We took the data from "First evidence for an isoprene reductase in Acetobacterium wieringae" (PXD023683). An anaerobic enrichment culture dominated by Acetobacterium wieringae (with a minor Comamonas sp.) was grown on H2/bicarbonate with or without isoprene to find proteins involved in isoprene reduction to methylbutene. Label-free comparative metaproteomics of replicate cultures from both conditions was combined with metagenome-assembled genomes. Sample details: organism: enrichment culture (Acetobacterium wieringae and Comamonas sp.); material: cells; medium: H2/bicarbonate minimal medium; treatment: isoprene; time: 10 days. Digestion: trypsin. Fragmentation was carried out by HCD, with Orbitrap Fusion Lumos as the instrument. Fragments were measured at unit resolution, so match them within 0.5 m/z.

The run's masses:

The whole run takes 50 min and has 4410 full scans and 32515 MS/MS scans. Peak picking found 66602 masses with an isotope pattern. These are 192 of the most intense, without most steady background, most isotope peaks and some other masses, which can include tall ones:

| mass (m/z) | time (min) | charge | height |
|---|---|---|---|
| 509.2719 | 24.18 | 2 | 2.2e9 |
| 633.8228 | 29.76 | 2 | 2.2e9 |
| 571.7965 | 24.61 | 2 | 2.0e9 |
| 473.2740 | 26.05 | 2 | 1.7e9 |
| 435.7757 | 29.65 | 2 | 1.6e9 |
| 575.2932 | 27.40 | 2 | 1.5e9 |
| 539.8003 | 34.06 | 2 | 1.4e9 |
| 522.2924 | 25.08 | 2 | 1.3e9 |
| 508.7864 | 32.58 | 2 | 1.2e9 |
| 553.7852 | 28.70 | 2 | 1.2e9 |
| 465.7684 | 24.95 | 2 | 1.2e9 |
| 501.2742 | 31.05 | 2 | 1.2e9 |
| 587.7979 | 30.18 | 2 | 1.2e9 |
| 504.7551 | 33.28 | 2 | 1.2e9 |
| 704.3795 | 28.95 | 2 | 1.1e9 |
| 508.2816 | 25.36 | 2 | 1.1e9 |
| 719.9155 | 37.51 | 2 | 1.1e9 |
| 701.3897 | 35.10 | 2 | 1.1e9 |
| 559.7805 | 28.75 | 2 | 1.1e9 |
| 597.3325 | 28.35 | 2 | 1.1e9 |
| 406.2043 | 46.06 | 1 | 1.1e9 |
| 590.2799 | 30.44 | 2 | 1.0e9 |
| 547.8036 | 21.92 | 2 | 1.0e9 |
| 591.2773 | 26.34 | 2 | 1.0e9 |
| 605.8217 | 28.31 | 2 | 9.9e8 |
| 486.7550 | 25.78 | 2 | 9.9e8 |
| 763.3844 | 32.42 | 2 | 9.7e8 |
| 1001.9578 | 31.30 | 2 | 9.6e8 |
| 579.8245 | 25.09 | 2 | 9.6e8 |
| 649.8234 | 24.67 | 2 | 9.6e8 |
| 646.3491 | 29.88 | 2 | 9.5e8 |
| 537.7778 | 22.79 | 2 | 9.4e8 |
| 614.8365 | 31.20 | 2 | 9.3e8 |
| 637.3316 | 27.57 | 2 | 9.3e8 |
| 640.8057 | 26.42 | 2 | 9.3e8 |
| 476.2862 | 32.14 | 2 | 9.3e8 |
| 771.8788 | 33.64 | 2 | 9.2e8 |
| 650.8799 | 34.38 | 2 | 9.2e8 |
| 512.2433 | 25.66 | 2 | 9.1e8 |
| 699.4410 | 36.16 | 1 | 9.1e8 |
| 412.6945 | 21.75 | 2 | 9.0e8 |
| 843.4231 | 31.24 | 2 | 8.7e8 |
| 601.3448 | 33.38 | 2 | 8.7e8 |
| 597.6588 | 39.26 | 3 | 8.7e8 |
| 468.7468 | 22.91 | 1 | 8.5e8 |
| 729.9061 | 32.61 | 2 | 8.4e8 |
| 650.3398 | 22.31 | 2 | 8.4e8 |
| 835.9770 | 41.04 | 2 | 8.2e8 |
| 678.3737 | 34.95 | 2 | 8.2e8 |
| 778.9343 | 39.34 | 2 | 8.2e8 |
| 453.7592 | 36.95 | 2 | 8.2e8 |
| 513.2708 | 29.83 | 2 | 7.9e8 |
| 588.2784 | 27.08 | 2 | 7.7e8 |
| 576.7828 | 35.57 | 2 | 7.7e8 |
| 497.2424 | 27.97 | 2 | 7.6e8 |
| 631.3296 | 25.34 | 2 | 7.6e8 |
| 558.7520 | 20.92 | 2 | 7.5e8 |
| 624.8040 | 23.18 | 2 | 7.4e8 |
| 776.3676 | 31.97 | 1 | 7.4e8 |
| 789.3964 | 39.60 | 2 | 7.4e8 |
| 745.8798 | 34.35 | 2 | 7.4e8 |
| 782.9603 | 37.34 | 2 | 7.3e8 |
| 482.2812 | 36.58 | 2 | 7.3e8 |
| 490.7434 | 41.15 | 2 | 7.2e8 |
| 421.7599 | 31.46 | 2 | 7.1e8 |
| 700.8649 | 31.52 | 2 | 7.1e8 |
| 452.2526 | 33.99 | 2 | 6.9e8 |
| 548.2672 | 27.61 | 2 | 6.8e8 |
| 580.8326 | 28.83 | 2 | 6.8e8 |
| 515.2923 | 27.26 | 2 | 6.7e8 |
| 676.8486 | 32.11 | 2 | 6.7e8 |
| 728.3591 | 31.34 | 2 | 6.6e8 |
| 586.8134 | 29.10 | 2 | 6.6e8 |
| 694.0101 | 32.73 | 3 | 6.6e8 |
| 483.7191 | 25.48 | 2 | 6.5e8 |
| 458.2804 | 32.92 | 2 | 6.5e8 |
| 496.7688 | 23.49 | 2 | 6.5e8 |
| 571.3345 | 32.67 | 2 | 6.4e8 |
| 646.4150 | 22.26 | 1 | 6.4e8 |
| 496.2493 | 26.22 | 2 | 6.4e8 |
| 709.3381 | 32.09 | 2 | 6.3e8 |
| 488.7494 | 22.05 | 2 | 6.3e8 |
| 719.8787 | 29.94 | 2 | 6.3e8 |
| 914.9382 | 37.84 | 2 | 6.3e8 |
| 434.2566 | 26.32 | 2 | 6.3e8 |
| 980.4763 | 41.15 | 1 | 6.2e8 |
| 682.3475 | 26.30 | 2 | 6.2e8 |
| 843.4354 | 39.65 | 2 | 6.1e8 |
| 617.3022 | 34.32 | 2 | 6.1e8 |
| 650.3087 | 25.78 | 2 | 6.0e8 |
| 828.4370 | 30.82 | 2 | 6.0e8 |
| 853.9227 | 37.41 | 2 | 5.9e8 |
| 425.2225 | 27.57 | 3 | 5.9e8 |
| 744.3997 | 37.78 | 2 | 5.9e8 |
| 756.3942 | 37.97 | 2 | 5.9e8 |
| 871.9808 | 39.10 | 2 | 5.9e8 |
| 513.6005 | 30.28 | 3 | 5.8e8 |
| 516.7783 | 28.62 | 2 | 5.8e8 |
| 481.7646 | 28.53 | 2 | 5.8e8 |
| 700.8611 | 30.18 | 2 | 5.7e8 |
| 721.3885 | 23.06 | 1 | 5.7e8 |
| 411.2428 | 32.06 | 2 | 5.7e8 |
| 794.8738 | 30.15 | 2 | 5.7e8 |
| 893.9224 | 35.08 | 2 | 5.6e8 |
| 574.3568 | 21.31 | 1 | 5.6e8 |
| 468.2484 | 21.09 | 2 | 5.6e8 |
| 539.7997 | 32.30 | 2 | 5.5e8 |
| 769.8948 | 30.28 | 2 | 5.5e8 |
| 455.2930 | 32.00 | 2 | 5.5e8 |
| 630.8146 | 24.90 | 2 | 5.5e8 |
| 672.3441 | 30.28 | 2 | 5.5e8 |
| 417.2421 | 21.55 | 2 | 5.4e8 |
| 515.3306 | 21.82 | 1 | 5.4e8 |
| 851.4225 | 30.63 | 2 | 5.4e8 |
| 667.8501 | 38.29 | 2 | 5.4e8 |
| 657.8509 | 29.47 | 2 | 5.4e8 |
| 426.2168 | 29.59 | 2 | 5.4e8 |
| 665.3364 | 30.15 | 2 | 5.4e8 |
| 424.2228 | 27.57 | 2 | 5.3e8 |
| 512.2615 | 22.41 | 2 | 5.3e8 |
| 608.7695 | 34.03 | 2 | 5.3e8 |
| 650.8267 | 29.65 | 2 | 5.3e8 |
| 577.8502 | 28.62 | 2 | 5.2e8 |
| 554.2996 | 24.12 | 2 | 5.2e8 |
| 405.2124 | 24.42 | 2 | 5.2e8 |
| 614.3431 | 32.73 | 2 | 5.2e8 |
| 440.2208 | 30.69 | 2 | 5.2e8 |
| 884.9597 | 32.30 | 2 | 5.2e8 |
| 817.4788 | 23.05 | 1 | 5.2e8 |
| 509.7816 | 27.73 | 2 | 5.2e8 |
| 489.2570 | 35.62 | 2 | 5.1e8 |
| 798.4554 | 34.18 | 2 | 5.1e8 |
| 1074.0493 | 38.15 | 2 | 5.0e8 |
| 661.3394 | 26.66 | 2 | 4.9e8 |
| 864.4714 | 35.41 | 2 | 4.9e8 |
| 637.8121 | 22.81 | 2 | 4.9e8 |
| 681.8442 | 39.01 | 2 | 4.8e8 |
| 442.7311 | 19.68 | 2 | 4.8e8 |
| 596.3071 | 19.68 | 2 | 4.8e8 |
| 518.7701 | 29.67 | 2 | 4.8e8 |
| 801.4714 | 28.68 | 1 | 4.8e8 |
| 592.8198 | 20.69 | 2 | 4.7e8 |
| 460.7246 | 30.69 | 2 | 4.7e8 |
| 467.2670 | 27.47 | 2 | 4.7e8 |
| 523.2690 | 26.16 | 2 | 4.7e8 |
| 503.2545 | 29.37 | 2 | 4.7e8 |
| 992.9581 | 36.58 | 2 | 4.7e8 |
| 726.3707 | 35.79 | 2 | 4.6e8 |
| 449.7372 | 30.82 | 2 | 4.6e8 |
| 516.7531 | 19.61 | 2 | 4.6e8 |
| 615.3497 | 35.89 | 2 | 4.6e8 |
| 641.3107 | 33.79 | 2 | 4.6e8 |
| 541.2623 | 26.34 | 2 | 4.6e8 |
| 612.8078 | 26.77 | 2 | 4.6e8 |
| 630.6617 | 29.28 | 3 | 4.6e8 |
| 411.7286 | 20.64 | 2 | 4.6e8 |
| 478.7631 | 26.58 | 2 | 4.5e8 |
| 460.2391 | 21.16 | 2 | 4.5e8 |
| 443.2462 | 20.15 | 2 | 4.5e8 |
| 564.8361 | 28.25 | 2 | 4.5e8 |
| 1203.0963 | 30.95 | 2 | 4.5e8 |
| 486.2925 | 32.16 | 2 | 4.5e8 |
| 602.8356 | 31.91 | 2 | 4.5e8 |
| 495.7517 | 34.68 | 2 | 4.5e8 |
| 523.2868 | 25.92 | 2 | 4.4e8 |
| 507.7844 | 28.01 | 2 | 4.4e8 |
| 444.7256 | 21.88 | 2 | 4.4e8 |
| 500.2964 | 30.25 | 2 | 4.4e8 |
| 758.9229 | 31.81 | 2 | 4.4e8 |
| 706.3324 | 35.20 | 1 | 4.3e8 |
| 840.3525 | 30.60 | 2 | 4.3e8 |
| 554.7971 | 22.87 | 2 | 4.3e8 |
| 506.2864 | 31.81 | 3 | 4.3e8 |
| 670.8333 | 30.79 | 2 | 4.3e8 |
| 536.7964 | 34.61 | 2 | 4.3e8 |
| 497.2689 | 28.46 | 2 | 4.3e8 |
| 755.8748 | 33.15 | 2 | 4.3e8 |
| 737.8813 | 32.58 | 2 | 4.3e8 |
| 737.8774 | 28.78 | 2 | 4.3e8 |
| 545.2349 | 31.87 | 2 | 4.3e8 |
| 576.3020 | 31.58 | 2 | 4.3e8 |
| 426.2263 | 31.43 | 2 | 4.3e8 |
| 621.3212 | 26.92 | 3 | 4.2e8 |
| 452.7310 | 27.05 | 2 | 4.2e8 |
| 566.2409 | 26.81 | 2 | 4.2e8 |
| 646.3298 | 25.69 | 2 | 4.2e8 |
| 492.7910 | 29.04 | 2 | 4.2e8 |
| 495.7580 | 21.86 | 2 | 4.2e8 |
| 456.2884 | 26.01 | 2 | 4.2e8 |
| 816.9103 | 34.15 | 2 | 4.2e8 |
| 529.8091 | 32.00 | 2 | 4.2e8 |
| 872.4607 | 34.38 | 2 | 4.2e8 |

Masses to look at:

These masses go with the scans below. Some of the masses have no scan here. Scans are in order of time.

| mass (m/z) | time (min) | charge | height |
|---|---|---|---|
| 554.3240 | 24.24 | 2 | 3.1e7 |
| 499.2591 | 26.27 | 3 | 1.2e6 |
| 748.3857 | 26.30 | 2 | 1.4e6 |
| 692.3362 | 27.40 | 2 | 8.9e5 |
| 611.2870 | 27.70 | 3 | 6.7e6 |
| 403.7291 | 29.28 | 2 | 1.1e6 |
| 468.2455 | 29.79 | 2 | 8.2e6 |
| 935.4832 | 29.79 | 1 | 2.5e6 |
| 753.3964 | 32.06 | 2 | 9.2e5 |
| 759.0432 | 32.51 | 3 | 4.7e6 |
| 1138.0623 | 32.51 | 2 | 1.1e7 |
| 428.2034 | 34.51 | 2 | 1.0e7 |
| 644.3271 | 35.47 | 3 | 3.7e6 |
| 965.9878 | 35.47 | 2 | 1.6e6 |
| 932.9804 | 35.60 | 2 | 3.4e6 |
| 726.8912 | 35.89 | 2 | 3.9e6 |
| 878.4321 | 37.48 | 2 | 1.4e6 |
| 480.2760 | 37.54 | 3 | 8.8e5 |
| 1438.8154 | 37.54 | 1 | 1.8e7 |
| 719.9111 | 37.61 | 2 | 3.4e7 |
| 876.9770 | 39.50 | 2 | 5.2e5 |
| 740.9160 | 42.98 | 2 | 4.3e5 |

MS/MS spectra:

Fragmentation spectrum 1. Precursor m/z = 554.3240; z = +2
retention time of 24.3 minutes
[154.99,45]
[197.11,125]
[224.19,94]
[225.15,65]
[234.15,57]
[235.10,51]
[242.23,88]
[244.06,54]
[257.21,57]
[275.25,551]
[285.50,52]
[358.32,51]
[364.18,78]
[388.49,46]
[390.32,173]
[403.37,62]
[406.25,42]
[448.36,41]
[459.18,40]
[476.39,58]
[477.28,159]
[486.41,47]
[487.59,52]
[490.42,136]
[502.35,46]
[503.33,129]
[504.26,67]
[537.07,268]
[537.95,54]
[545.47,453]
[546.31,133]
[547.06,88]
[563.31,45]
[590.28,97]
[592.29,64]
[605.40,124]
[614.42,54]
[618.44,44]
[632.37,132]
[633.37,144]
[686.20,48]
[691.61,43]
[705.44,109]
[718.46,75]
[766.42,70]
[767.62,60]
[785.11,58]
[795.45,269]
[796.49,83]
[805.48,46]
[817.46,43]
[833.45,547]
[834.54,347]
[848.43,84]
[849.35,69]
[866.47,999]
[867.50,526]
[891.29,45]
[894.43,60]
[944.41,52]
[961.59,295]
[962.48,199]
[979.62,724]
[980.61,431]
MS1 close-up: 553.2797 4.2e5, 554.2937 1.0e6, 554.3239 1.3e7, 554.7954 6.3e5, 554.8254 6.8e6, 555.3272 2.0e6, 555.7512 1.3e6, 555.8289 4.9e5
Labelled peaks:
224.19: b2-H2O
242.23: b2
257.21: y2-H2O
275.25: y2
390.32: y3
448.36: a4
476.39: b4
486.41: y4-NH3
490.42: y8++
503.33: y4
545.47: prec-H2O++
605.40: b5
614.42: y5-H2O
632.37: y5
718.46: b6
795.45: y6
796.49: y6 iso1
805.48: a7
833.45: b7
834.54: b7 iso1
848.43: y7-H2O
866.47: y7
867.50: y7 iso1
961.59: b8
962.48: b8 iso1
979.62: y8
980.61: y8 iso1
Putative IDs:
1. KLAYEIDKK, high, 99%

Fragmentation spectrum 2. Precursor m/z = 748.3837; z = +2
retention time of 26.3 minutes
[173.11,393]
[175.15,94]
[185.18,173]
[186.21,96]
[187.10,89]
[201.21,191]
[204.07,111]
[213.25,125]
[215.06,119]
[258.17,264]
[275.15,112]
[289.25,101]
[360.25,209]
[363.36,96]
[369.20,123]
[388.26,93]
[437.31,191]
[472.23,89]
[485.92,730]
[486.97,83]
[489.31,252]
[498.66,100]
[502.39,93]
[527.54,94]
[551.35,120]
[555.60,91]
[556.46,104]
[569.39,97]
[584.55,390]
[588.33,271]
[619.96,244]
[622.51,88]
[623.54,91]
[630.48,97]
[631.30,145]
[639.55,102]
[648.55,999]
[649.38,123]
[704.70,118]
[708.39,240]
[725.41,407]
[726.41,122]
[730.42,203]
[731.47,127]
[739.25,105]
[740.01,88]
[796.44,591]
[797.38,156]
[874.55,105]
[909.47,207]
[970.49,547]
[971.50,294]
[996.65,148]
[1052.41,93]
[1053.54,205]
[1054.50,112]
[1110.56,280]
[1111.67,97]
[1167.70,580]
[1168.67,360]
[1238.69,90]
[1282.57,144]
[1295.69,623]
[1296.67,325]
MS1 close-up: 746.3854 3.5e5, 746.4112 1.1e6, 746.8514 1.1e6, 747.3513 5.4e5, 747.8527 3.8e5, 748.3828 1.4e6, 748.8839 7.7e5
Labelled peaks:
173.11: a2
175.15: y1
201.21: b2
258.17: b3
289.25: y3
360.25: y4
472.23: y5-NH3 or a7
489.31: y5
527.54: y11++
584.55: y13++
588.33: y6
619.96: y14++
648.55: y15++
708.39: y7-NH3
725.41: y7
726.41: y7 iso1
796.44: y8
797.38: y8 iso1
909.47: y9
996.65: y10
1053.54: y11
1054.50: y11 iso1
1110.56: y12
1111.67: y12 iso1
1167.70: y13
1168.67: y13 iso1
1238.69: y14
1295.69: y15
1296.67: y15 iso1
Putative IDs:
1. SIGAGGGSIAHVEAGGR, high, 99%

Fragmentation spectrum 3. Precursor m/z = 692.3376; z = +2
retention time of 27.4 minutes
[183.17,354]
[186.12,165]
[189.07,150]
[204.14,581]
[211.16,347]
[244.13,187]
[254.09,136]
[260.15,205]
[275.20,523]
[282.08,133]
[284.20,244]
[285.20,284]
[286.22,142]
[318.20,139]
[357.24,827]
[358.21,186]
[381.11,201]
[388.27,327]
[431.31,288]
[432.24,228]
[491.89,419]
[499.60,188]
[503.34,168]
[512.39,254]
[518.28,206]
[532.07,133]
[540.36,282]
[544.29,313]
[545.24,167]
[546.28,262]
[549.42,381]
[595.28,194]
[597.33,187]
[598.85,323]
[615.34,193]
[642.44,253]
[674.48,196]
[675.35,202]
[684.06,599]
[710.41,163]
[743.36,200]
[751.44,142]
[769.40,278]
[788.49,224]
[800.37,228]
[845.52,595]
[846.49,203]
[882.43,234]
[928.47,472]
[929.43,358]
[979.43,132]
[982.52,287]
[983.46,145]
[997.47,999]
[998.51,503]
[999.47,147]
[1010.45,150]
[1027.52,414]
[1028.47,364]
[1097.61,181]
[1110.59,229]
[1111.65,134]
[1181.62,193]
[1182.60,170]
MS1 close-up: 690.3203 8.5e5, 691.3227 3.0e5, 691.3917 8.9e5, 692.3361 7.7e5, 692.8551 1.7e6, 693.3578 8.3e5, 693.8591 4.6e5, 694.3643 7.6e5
Labelled peaks:
244.13: b2
260.15: y2
357.24: y3
358.21: y3 iso1
381.11: b3
544.29: b4
597.33: b5-H2O
615.34: b5
743.36: b6
769.40: y7
800.37: b7
928.47: b8
929.43: b8 iso1
1010.45: b9-NH3
1027.52: b9
Putative IDs:
1. NEHYAQGQVPLQ, high, 99%

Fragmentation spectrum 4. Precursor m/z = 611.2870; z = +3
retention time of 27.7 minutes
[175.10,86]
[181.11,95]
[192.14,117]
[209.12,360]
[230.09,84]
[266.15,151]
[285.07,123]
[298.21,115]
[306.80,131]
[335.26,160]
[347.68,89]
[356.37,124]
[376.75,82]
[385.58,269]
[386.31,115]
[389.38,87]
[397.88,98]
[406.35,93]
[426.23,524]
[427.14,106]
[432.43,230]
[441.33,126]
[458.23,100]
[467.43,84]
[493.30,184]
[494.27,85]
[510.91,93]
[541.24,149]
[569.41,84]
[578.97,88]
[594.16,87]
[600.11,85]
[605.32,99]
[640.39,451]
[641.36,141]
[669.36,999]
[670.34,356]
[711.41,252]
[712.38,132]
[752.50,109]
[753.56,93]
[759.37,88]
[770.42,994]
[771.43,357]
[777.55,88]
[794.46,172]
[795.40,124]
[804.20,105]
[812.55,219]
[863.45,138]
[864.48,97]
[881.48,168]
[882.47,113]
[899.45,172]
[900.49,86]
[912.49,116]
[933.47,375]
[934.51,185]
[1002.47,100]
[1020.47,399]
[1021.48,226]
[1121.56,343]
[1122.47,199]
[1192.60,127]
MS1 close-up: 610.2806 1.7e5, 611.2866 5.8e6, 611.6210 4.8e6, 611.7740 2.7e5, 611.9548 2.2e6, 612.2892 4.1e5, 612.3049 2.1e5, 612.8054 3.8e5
Labelled peaks:
175.10: y1
181.11: a2
209.12: b2
266.15: b3
306.80: y5++
356.37: b7++
426.23: y3
427.14: y3 iso1
441.33: b9-H2O++ or y12-H2O+++
467.43: y8++
493.30: b5
510.91: y9++
541.24: y4
605.32: prec-H2O+++
640.39: b6
641.36: b6 iso1
669.36: y6
711.41: b7
712.38: b7 iso1
770.42: y7
771.43: y7 iso1
794.46: b8-H2O
812.55: y15++ or b8
899.45: b9
900.49: b9 iso1
933.47: y8
934.51: y8 iso1
1020.47: y9
1021.48: y9 iso1
1121.56: y10
1122.47: y10 iso1
1192.60: y11
Putative IDs:
1. AHGLNFATSYTGADHNR, high, 99%

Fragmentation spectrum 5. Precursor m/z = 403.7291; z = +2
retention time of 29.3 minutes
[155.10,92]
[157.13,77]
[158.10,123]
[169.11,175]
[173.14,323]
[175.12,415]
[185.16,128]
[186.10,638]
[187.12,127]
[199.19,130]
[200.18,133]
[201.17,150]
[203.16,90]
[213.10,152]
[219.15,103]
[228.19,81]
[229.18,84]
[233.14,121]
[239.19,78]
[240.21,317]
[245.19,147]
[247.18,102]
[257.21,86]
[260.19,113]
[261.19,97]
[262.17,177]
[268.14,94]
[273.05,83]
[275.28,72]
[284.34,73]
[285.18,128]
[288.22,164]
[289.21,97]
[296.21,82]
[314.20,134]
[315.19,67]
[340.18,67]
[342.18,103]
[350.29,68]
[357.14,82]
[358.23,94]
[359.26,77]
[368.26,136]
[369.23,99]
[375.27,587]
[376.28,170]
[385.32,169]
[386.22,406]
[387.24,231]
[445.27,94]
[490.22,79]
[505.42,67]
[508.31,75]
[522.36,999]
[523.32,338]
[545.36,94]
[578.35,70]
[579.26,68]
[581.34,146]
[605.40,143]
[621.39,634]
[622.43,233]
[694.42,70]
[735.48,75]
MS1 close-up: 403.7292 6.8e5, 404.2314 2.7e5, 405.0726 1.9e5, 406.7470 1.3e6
Labelled peaks:
157.13: y1-H2O
158.10: a2 or y1-NH3
169.11: b2-NH3
175.12: y1
186.10: b2
257.21: a3
262.17: y2
268.14: b3-NH3
285.18: b3
358.23: y3-NH3
368.26: y6++
375.27: y3
376.28: y3 iso1
505.42: y4-NH3
522.36: y4
523.32: y4 iso1
545.36: b5
621.39: y5
622.43: y5 iso1
735.48: y6
Putative IDs:
1. ANVFLSR, high, 99%

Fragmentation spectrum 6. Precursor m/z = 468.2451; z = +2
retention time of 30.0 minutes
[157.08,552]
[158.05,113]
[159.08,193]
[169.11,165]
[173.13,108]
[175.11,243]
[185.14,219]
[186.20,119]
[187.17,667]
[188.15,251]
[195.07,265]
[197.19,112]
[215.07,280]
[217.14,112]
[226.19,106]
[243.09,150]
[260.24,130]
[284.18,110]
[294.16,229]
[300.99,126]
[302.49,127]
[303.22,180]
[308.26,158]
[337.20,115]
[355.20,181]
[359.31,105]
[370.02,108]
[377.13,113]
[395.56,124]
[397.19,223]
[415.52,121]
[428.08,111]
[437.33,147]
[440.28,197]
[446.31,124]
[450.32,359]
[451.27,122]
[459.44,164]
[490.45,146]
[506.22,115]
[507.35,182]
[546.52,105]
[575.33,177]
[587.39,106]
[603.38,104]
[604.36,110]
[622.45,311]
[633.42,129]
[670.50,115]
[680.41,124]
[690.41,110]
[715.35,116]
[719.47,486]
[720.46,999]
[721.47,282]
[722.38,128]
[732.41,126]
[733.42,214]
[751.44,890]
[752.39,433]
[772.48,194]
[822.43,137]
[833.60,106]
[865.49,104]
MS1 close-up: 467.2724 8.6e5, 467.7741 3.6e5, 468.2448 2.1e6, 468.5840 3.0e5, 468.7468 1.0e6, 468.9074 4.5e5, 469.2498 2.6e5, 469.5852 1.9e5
Labelled peaks:
157.08: a2
185.14: b2
303.22: y3
450.32: y4
451.27: y4 iso1
459.44: prec-H2O++
507.35: y5
604.36: y6-H2O
622.45: y6
633.42: b6
690.41: b7
733.42: y7-H2O
751.44: y7
752.39: y7 iso1
Putative IDs:
1. ALEDGFGVK, high, 98%

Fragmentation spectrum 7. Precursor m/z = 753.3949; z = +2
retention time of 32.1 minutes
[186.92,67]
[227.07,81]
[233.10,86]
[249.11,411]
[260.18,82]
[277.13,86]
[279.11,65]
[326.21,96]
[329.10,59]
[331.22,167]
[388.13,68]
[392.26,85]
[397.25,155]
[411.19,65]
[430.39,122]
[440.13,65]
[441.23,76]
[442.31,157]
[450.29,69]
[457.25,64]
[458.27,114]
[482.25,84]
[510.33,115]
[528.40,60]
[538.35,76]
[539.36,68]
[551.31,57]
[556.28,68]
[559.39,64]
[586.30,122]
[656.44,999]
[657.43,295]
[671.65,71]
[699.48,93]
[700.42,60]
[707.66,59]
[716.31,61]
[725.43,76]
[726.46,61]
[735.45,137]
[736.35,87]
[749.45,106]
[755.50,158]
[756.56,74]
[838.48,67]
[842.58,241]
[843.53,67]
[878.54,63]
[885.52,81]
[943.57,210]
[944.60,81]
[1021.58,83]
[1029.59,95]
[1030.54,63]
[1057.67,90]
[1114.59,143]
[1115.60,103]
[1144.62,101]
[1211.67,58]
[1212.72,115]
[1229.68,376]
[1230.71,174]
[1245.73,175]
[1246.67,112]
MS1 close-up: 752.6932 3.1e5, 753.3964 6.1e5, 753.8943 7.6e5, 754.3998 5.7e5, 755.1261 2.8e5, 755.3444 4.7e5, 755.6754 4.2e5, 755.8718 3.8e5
Labelled peaks:
249.11: a2
260.18: y2
277.13: b2
331.22: y3
392.26: b3
430.39: y4
559.39: y5
656.44: y6
657.43: y6 iso1
755.50: y7
756.56: y7 iso1
842.58: y8
843.53: y8 iso1
943.57: y9
944.60: y9 iso1
1057.67: y10
1114.59: y11
1115.60: y11 iso1
1211.67: y12-H2O
1212.72: y12-NH3
1229.68: y12
1230.71: y12 iso1
1246.67: b12
Putative IDs:
1. IYDGNTSVPEVALK, high, 99%

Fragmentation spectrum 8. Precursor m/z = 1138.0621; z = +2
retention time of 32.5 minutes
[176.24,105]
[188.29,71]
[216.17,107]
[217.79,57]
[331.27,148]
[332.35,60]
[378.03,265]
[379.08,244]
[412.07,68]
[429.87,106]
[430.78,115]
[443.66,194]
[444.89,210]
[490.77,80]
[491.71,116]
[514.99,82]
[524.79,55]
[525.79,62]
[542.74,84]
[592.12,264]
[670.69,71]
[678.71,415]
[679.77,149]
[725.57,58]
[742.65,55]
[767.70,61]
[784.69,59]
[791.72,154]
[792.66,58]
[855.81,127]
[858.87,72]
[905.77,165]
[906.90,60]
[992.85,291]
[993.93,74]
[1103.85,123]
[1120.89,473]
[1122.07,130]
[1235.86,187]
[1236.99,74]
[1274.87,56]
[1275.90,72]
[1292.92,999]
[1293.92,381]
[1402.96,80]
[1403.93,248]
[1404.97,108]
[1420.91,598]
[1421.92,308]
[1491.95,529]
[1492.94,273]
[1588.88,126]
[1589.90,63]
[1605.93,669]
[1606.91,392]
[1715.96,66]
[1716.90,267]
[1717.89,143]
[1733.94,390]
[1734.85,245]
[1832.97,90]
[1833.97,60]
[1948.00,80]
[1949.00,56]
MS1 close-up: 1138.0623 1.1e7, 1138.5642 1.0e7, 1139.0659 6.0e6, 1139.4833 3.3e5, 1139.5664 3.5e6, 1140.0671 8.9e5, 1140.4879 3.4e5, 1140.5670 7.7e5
Labelled peaks:
443.66: b4
542.74: b5
670.69: b6
678.71: y6
679.77: y6 iso1
767.70: b7-NH3
784.69: b7
791.72: y7
792.66: y7 iso1
855.81: b8
858.87: y16-H2O++
905.77: y8
906.90: y8 iso1
992.85: y9
993.93: y9 iso1
1103.85: y10-NH3
1120.89: y10
1122.07: y10 iso1
1235.86: y11
1236.99: y11 iso1
1274.87: y12-H2O
1275.90: y12-NH3
1292.92: y12
1293.92: y12 iso1
1402.96: y13-H2O
1403.93: y13-NH3
1404.97: y13-NH3 iso1
1420.91: y13
1421.92: y13 iso1
1491.95: y14
1492.94: y14 iso1
1605.93: y15
1606.91: y15 iso1
1715.96: y16-H2O
1733.94: y16
1734.85: y16 iso1
1832.97: y17
1833.97: y17 iso1
Putative IDs:
1. ITLDVQNAQGDQSNLSTISDR, high, 99%

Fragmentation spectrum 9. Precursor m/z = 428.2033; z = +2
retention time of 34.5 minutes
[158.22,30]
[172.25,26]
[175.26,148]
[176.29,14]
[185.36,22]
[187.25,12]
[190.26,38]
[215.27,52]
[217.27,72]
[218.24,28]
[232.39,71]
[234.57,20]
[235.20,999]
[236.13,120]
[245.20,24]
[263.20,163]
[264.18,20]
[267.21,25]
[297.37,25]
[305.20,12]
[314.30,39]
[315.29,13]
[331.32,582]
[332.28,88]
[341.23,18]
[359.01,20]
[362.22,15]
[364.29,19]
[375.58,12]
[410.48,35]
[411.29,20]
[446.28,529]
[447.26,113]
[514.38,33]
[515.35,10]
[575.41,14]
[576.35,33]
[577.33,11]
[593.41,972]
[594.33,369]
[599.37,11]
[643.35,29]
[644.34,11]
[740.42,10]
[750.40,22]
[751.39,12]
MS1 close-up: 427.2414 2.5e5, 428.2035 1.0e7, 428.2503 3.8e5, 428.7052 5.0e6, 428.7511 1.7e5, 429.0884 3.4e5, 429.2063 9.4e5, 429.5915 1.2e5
Labelled peaks:
158.22: y1-NH3
175.26: y1
235.20: a2
245.20: b2-H2O
263.20: b2
297.37: y5++
314.30: y3-NH3
331.32: y3
446.28: y4
447.26: y4 iso1
576.35: y5-NH3
577.33: y5-NH3 iso1
593.41: y5
594.33: y5 iso1
Putative IDs:
1. DFFDVGR, high, 99%

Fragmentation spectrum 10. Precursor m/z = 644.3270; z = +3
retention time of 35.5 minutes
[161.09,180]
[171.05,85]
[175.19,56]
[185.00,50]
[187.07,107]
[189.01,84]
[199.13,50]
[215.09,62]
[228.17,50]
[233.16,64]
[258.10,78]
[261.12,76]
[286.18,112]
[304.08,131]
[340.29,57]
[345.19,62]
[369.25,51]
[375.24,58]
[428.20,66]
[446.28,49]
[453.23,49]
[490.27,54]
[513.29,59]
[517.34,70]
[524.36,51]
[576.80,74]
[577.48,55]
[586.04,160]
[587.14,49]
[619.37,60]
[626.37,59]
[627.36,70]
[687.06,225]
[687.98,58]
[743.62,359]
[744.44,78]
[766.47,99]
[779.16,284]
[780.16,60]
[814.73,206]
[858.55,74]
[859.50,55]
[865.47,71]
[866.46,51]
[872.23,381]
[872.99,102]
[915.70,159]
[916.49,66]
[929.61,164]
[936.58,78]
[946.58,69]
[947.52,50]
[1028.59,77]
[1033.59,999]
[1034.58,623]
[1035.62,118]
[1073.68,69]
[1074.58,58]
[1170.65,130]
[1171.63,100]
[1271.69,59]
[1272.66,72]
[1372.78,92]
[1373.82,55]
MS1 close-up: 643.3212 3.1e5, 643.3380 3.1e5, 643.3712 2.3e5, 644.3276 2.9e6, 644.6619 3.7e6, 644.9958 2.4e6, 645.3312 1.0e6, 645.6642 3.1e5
Labelled peaks:
161.09: a2
171.05: b2-H2O
175.19: y1
189.01: b2
286.18: b3-H2O
304.08: b3
375.24: b4
428.20: b5-H2O
446.28: b5
490.27: y4
517.34: y9++
576.80: y10-H2O++
586.04: y10++
619.37: y5
627.36: y11-H2O++
687.06: y12++
743.62: y13++
766.47: y6
779.16: y14++
814.73: y15++
865.47: y7
866.46: y7 iso1
872.23: y16++
915.70: y17++
936.58: y8
1033.59: y9
1034.58: y9 iso1
1170.65: y10
1171.63: y10 iso1
1271.69: y11
1372.78: y12
1373.82: y12 iso1
Putative IDs:
1. TSDAAITTHPAVFEAMIR, high, 99%

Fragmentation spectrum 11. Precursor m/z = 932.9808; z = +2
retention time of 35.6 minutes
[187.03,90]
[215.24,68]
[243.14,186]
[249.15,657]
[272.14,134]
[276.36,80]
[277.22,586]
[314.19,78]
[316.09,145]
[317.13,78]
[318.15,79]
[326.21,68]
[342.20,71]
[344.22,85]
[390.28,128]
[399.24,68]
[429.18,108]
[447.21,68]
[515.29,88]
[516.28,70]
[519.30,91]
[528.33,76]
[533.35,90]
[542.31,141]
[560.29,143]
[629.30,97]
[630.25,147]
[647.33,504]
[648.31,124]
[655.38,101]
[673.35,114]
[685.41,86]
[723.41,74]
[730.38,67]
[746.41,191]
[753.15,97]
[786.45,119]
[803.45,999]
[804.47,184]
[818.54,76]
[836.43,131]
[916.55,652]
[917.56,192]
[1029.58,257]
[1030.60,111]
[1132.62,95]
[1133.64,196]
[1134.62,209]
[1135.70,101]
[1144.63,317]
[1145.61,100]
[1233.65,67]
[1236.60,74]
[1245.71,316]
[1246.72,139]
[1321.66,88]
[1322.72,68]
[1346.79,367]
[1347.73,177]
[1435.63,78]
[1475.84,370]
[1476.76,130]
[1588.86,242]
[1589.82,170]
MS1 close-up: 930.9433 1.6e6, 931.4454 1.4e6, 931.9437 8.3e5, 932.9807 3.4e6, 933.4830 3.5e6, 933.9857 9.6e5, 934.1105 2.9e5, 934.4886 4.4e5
Labelled peaks:
249.15: a2
276.36: y2
277.22: b2
390.28: b3
515.29: y4-H2O or y9++
519.30: b4
533.35: y4
629.30: y5-H2O
630.25: y5-NH3
647.33: y5
648.31: y5 iso1
746.41: y6
786.45: y7-NH3
803.45: y7
804.47: y7 iso1
818.54: b7-H2O
836.43: b7
916.55: y8
917.56: y8 iso1
1029.58: y9
1030.60: y9 iso1
1144.63: y10
1145.61: y10 iso1
1245.71: y11
1246.72: y11 iso1
1346.79: y12
1347.73: y12 iso1
1475.84: y13
1476.76: y13 iso1
1588.86: y14
Putative IDs:
1. YIIETTDIIGVNQEEK, high, 99%

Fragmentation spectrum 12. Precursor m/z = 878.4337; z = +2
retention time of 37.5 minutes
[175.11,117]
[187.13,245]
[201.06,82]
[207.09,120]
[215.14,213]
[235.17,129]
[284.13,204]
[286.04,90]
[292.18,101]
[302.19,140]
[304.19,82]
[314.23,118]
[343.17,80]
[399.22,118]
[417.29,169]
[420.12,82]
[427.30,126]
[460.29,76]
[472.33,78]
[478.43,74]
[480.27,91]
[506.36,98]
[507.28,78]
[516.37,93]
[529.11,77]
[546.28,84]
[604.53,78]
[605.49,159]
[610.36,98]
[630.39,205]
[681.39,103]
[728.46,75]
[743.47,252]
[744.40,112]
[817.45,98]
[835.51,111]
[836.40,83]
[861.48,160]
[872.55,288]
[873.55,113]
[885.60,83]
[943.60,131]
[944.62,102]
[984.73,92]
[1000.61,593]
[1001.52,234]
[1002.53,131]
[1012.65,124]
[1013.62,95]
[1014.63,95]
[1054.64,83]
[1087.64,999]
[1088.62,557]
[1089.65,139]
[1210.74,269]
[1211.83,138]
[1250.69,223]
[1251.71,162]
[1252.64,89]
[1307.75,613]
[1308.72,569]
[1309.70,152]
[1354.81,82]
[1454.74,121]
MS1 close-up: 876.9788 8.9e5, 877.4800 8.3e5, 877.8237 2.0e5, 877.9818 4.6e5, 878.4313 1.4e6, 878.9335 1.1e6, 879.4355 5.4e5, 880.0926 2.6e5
Labelled peaks:
175.11: y1
187.13: a2
215.14: b2
284.13: b3-H2O
302.19: b3
304.19: y2
417.29: y3
472.33: y8++
478.43: a5
506.36: b5
516.37: y4
630.39: y5
728.46: a7
743.47: y6
744.40: y6 iso1
872.55: y7
873.55: y7 iso1
943.60: y8
944.62: y8 iso1
1000.61: y9
1001.52: y9 iso1
1087.64: y10
1088.62: y10 iso1
1250.69: y11
1251.71: y11 iso1
1307.75: y12
1308.72: y12 iso1
1454.74: y13
Putative IDs:
1. DVSFGYSGAEINVLER, high, 99%

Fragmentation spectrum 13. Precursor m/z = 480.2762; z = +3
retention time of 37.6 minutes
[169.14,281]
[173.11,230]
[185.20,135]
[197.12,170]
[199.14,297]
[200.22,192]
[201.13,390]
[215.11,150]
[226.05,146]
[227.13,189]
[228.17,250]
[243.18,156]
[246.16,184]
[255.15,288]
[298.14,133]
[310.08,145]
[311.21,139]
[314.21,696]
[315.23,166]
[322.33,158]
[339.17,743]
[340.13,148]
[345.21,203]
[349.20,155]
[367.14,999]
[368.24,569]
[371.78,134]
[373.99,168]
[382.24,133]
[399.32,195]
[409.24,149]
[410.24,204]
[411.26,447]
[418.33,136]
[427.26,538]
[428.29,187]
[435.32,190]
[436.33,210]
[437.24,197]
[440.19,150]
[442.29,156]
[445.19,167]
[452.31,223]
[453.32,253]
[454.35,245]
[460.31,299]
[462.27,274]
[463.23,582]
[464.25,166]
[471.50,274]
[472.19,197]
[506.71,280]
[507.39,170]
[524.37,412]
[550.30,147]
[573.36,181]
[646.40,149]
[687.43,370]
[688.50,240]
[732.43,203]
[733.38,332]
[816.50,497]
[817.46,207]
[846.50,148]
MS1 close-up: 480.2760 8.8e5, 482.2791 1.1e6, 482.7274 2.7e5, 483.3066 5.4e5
Labelled peaks:
173.11: a2
201.13: b2
228.17: y2-H2O
246.16: y2
314.21: b3
345.21: y3
399.32: a4
427.26: b4
428.29: b4 iso1
442.29: y4-H2O
460.31: y4
524.37: b5
573.36: y5
687.43: y6
816.50: y7
817.46: y7 iso1
Putative IDs:
1. AELIPVENLDVVK, high, 99%

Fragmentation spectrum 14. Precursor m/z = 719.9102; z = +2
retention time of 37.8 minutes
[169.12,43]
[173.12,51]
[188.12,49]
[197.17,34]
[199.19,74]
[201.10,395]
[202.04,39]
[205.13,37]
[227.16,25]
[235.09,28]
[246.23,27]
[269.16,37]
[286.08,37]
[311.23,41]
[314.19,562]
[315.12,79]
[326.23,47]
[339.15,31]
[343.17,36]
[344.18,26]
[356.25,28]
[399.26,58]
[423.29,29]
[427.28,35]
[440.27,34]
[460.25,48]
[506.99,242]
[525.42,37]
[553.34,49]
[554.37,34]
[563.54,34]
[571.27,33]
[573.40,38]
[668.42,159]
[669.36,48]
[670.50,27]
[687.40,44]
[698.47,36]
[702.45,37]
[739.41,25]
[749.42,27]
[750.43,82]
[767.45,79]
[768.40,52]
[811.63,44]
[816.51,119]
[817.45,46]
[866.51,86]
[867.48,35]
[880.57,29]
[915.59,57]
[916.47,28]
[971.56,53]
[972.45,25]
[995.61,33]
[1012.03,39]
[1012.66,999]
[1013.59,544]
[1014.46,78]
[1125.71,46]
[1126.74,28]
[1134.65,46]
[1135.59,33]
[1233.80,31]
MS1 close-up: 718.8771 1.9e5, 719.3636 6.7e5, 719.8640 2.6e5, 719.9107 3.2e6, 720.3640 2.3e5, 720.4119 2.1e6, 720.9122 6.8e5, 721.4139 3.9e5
The same neutral mass as scan 13, at another charge and at about the same time. Recurring here: scan 13's b2, b3, b4, y2, y4, y5, y6 and y7.
Labelled peaks:
173.12: a2
201.10: b2
246.23: y2
314.19: b3
399.26: a4
427.28: b4
460.25: y4
506.99: y9++
573.40: y5
687.40: y6
816.51: y7
817.45: y7 iso1
866.51: b8
867.48: b8 iso1
915.59: y8
916.47: y8 iso1
995.61: y9-NH3
1012.66: y9
1013.59: y9 iso1
1125.71: y10
1126.74: y10 iso1
Putative IDs:
1. AELIPVENLDVVK, high, 99%

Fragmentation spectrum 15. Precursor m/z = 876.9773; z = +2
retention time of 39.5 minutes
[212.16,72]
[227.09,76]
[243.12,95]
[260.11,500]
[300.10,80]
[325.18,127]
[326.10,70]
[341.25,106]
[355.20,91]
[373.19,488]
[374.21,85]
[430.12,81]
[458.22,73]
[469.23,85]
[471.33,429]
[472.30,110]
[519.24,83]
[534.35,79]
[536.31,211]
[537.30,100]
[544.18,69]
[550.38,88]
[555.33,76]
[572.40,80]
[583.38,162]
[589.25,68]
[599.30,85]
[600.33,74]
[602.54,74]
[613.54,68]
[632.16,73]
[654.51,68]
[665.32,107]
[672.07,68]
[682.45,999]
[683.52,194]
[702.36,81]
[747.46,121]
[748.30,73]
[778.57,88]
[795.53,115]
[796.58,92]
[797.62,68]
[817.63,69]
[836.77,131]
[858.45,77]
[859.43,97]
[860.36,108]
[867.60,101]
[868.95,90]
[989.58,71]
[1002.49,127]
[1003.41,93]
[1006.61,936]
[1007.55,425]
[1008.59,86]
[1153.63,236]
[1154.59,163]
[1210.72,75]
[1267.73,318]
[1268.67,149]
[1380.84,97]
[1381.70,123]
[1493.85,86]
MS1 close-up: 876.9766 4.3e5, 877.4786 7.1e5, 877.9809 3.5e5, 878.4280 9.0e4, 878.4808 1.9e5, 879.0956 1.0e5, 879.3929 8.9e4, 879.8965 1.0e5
Labelled peaks:
243.12: b2-NH3
260.11: b2
355.20: b3-H2O
373.19: b3
458.22: a4
469.23: b4-NH3
471.33: y4
472.30: y4 iso1
572.40: a5
583.38: b5-NH3
600.33: b5
665.32: y6-NH3
682.45: y6
683.52: y6 iso1
747.46: b6
748.30: b6 iso1
778.57: y7-NH3
795.53: y7
989.58: y9-NH3
1006.61: y9
1007.55: y9 iso1
1153.63: y10
1154.59: y10 iso1
1267.73: y11
1268.67: y11 iso1
1380.84: y12
1493.85: y13
Putative IDs:
1. MQLLNFPNIPNPQVK, high, 99%

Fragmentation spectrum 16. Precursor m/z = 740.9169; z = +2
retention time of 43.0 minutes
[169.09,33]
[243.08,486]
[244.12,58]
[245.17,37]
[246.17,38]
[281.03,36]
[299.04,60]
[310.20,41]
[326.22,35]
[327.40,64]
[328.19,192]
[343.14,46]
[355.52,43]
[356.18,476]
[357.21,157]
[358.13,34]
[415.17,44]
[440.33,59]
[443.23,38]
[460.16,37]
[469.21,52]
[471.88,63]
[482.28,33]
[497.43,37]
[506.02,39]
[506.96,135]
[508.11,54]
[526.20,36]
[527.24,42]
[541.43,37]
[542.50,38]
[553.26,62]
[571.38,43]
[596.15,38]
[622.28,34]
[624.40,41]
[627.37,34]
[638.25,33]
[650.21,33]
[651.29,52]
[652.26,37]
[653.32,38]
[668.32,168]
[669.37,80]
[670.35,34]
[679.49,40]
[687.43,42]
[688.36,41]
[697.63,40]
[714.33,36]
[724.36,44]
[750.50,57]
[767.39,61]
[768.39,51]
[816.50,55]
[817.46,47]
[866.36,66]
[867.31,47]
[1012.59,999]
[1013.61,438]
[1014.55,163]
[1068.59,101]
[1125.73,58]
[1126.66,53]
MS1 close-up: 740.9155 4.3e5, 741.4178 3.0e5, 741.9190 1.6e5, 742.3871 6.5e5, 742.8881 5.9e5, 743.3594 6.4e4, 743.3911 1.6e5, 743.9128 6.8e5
Against scan 13, the neutral mass is about 42.01 Da heavier. The peaks in common include that scan's y2, y6 and y7. Shifted by that mass: that scan's b2 to 243.08, b3 to 356.18, b4 to 469.21.
Labelled peaks:
243.08: b2
246.17: y2
328.19: a3
356.18: b3
357.21: b3 iso1
443.23: y4-NH3
469.21: b4
506.96: y9++
687.43: y6
816.50: y7
1012.59: y9
1013.61: y9 iso1
1125.73: y10
Putative IDs:
1. [Acetyl]-AELIPVENLDVVK, high, 99%

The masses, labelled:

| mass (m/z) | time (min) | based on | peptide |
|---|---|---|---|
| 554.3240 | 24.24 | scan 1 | KLAYEIDKK |
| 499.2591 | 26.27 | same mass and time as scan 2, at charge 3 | SIGAGGGSIAHVEAGGR |
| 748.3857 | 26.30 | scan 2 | SIGAGGGSIAHVEAGGR |
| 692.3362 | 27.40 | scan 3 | NEHYAQGQVPLQ |
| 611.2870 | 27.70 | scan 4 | AHGLNFATSYTGADHNR |
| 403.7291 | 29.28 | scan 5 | ANVFLSR |
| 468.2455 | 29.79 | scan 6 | ALEDGFGVK |
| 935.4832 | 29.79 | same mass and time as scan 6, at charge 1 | ALEDGFGVK |
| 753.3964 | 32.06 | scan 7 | IYDGNTSVPEVALK |
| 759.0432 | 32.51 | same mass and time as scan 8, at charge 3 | ITLDVQNAQGDQSNLSTISDR |
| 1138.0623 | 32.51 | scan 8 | ITLDVQNAQGDQSNLSTISDR |
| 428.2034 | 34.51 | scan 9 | DFFDVGR |
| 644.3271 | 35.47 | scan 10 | TSDAAITTHPAVFEAMIR |
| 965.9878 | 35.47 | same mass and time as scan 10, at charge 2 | TSDAAITTHPAVFEAMIR |
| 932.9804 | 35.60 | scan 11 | YIIETTDIIGVNQEEK |
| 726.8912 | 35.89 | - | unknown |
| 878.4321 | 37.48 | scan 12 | DVSFGYSGAEINVLER |
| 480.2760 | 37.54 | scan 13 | AELIPVENLDVVK |
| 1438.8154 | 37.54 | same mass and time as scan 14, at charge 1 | AELIPVENLDVVK |
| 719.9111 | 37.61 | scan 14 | AELIPVENLDVVK |
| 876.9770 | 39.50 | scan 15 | MQLLNFPNIPNPQVK |
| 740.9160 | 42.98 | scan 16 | [Acetyl]-AELIPVENLDVVK |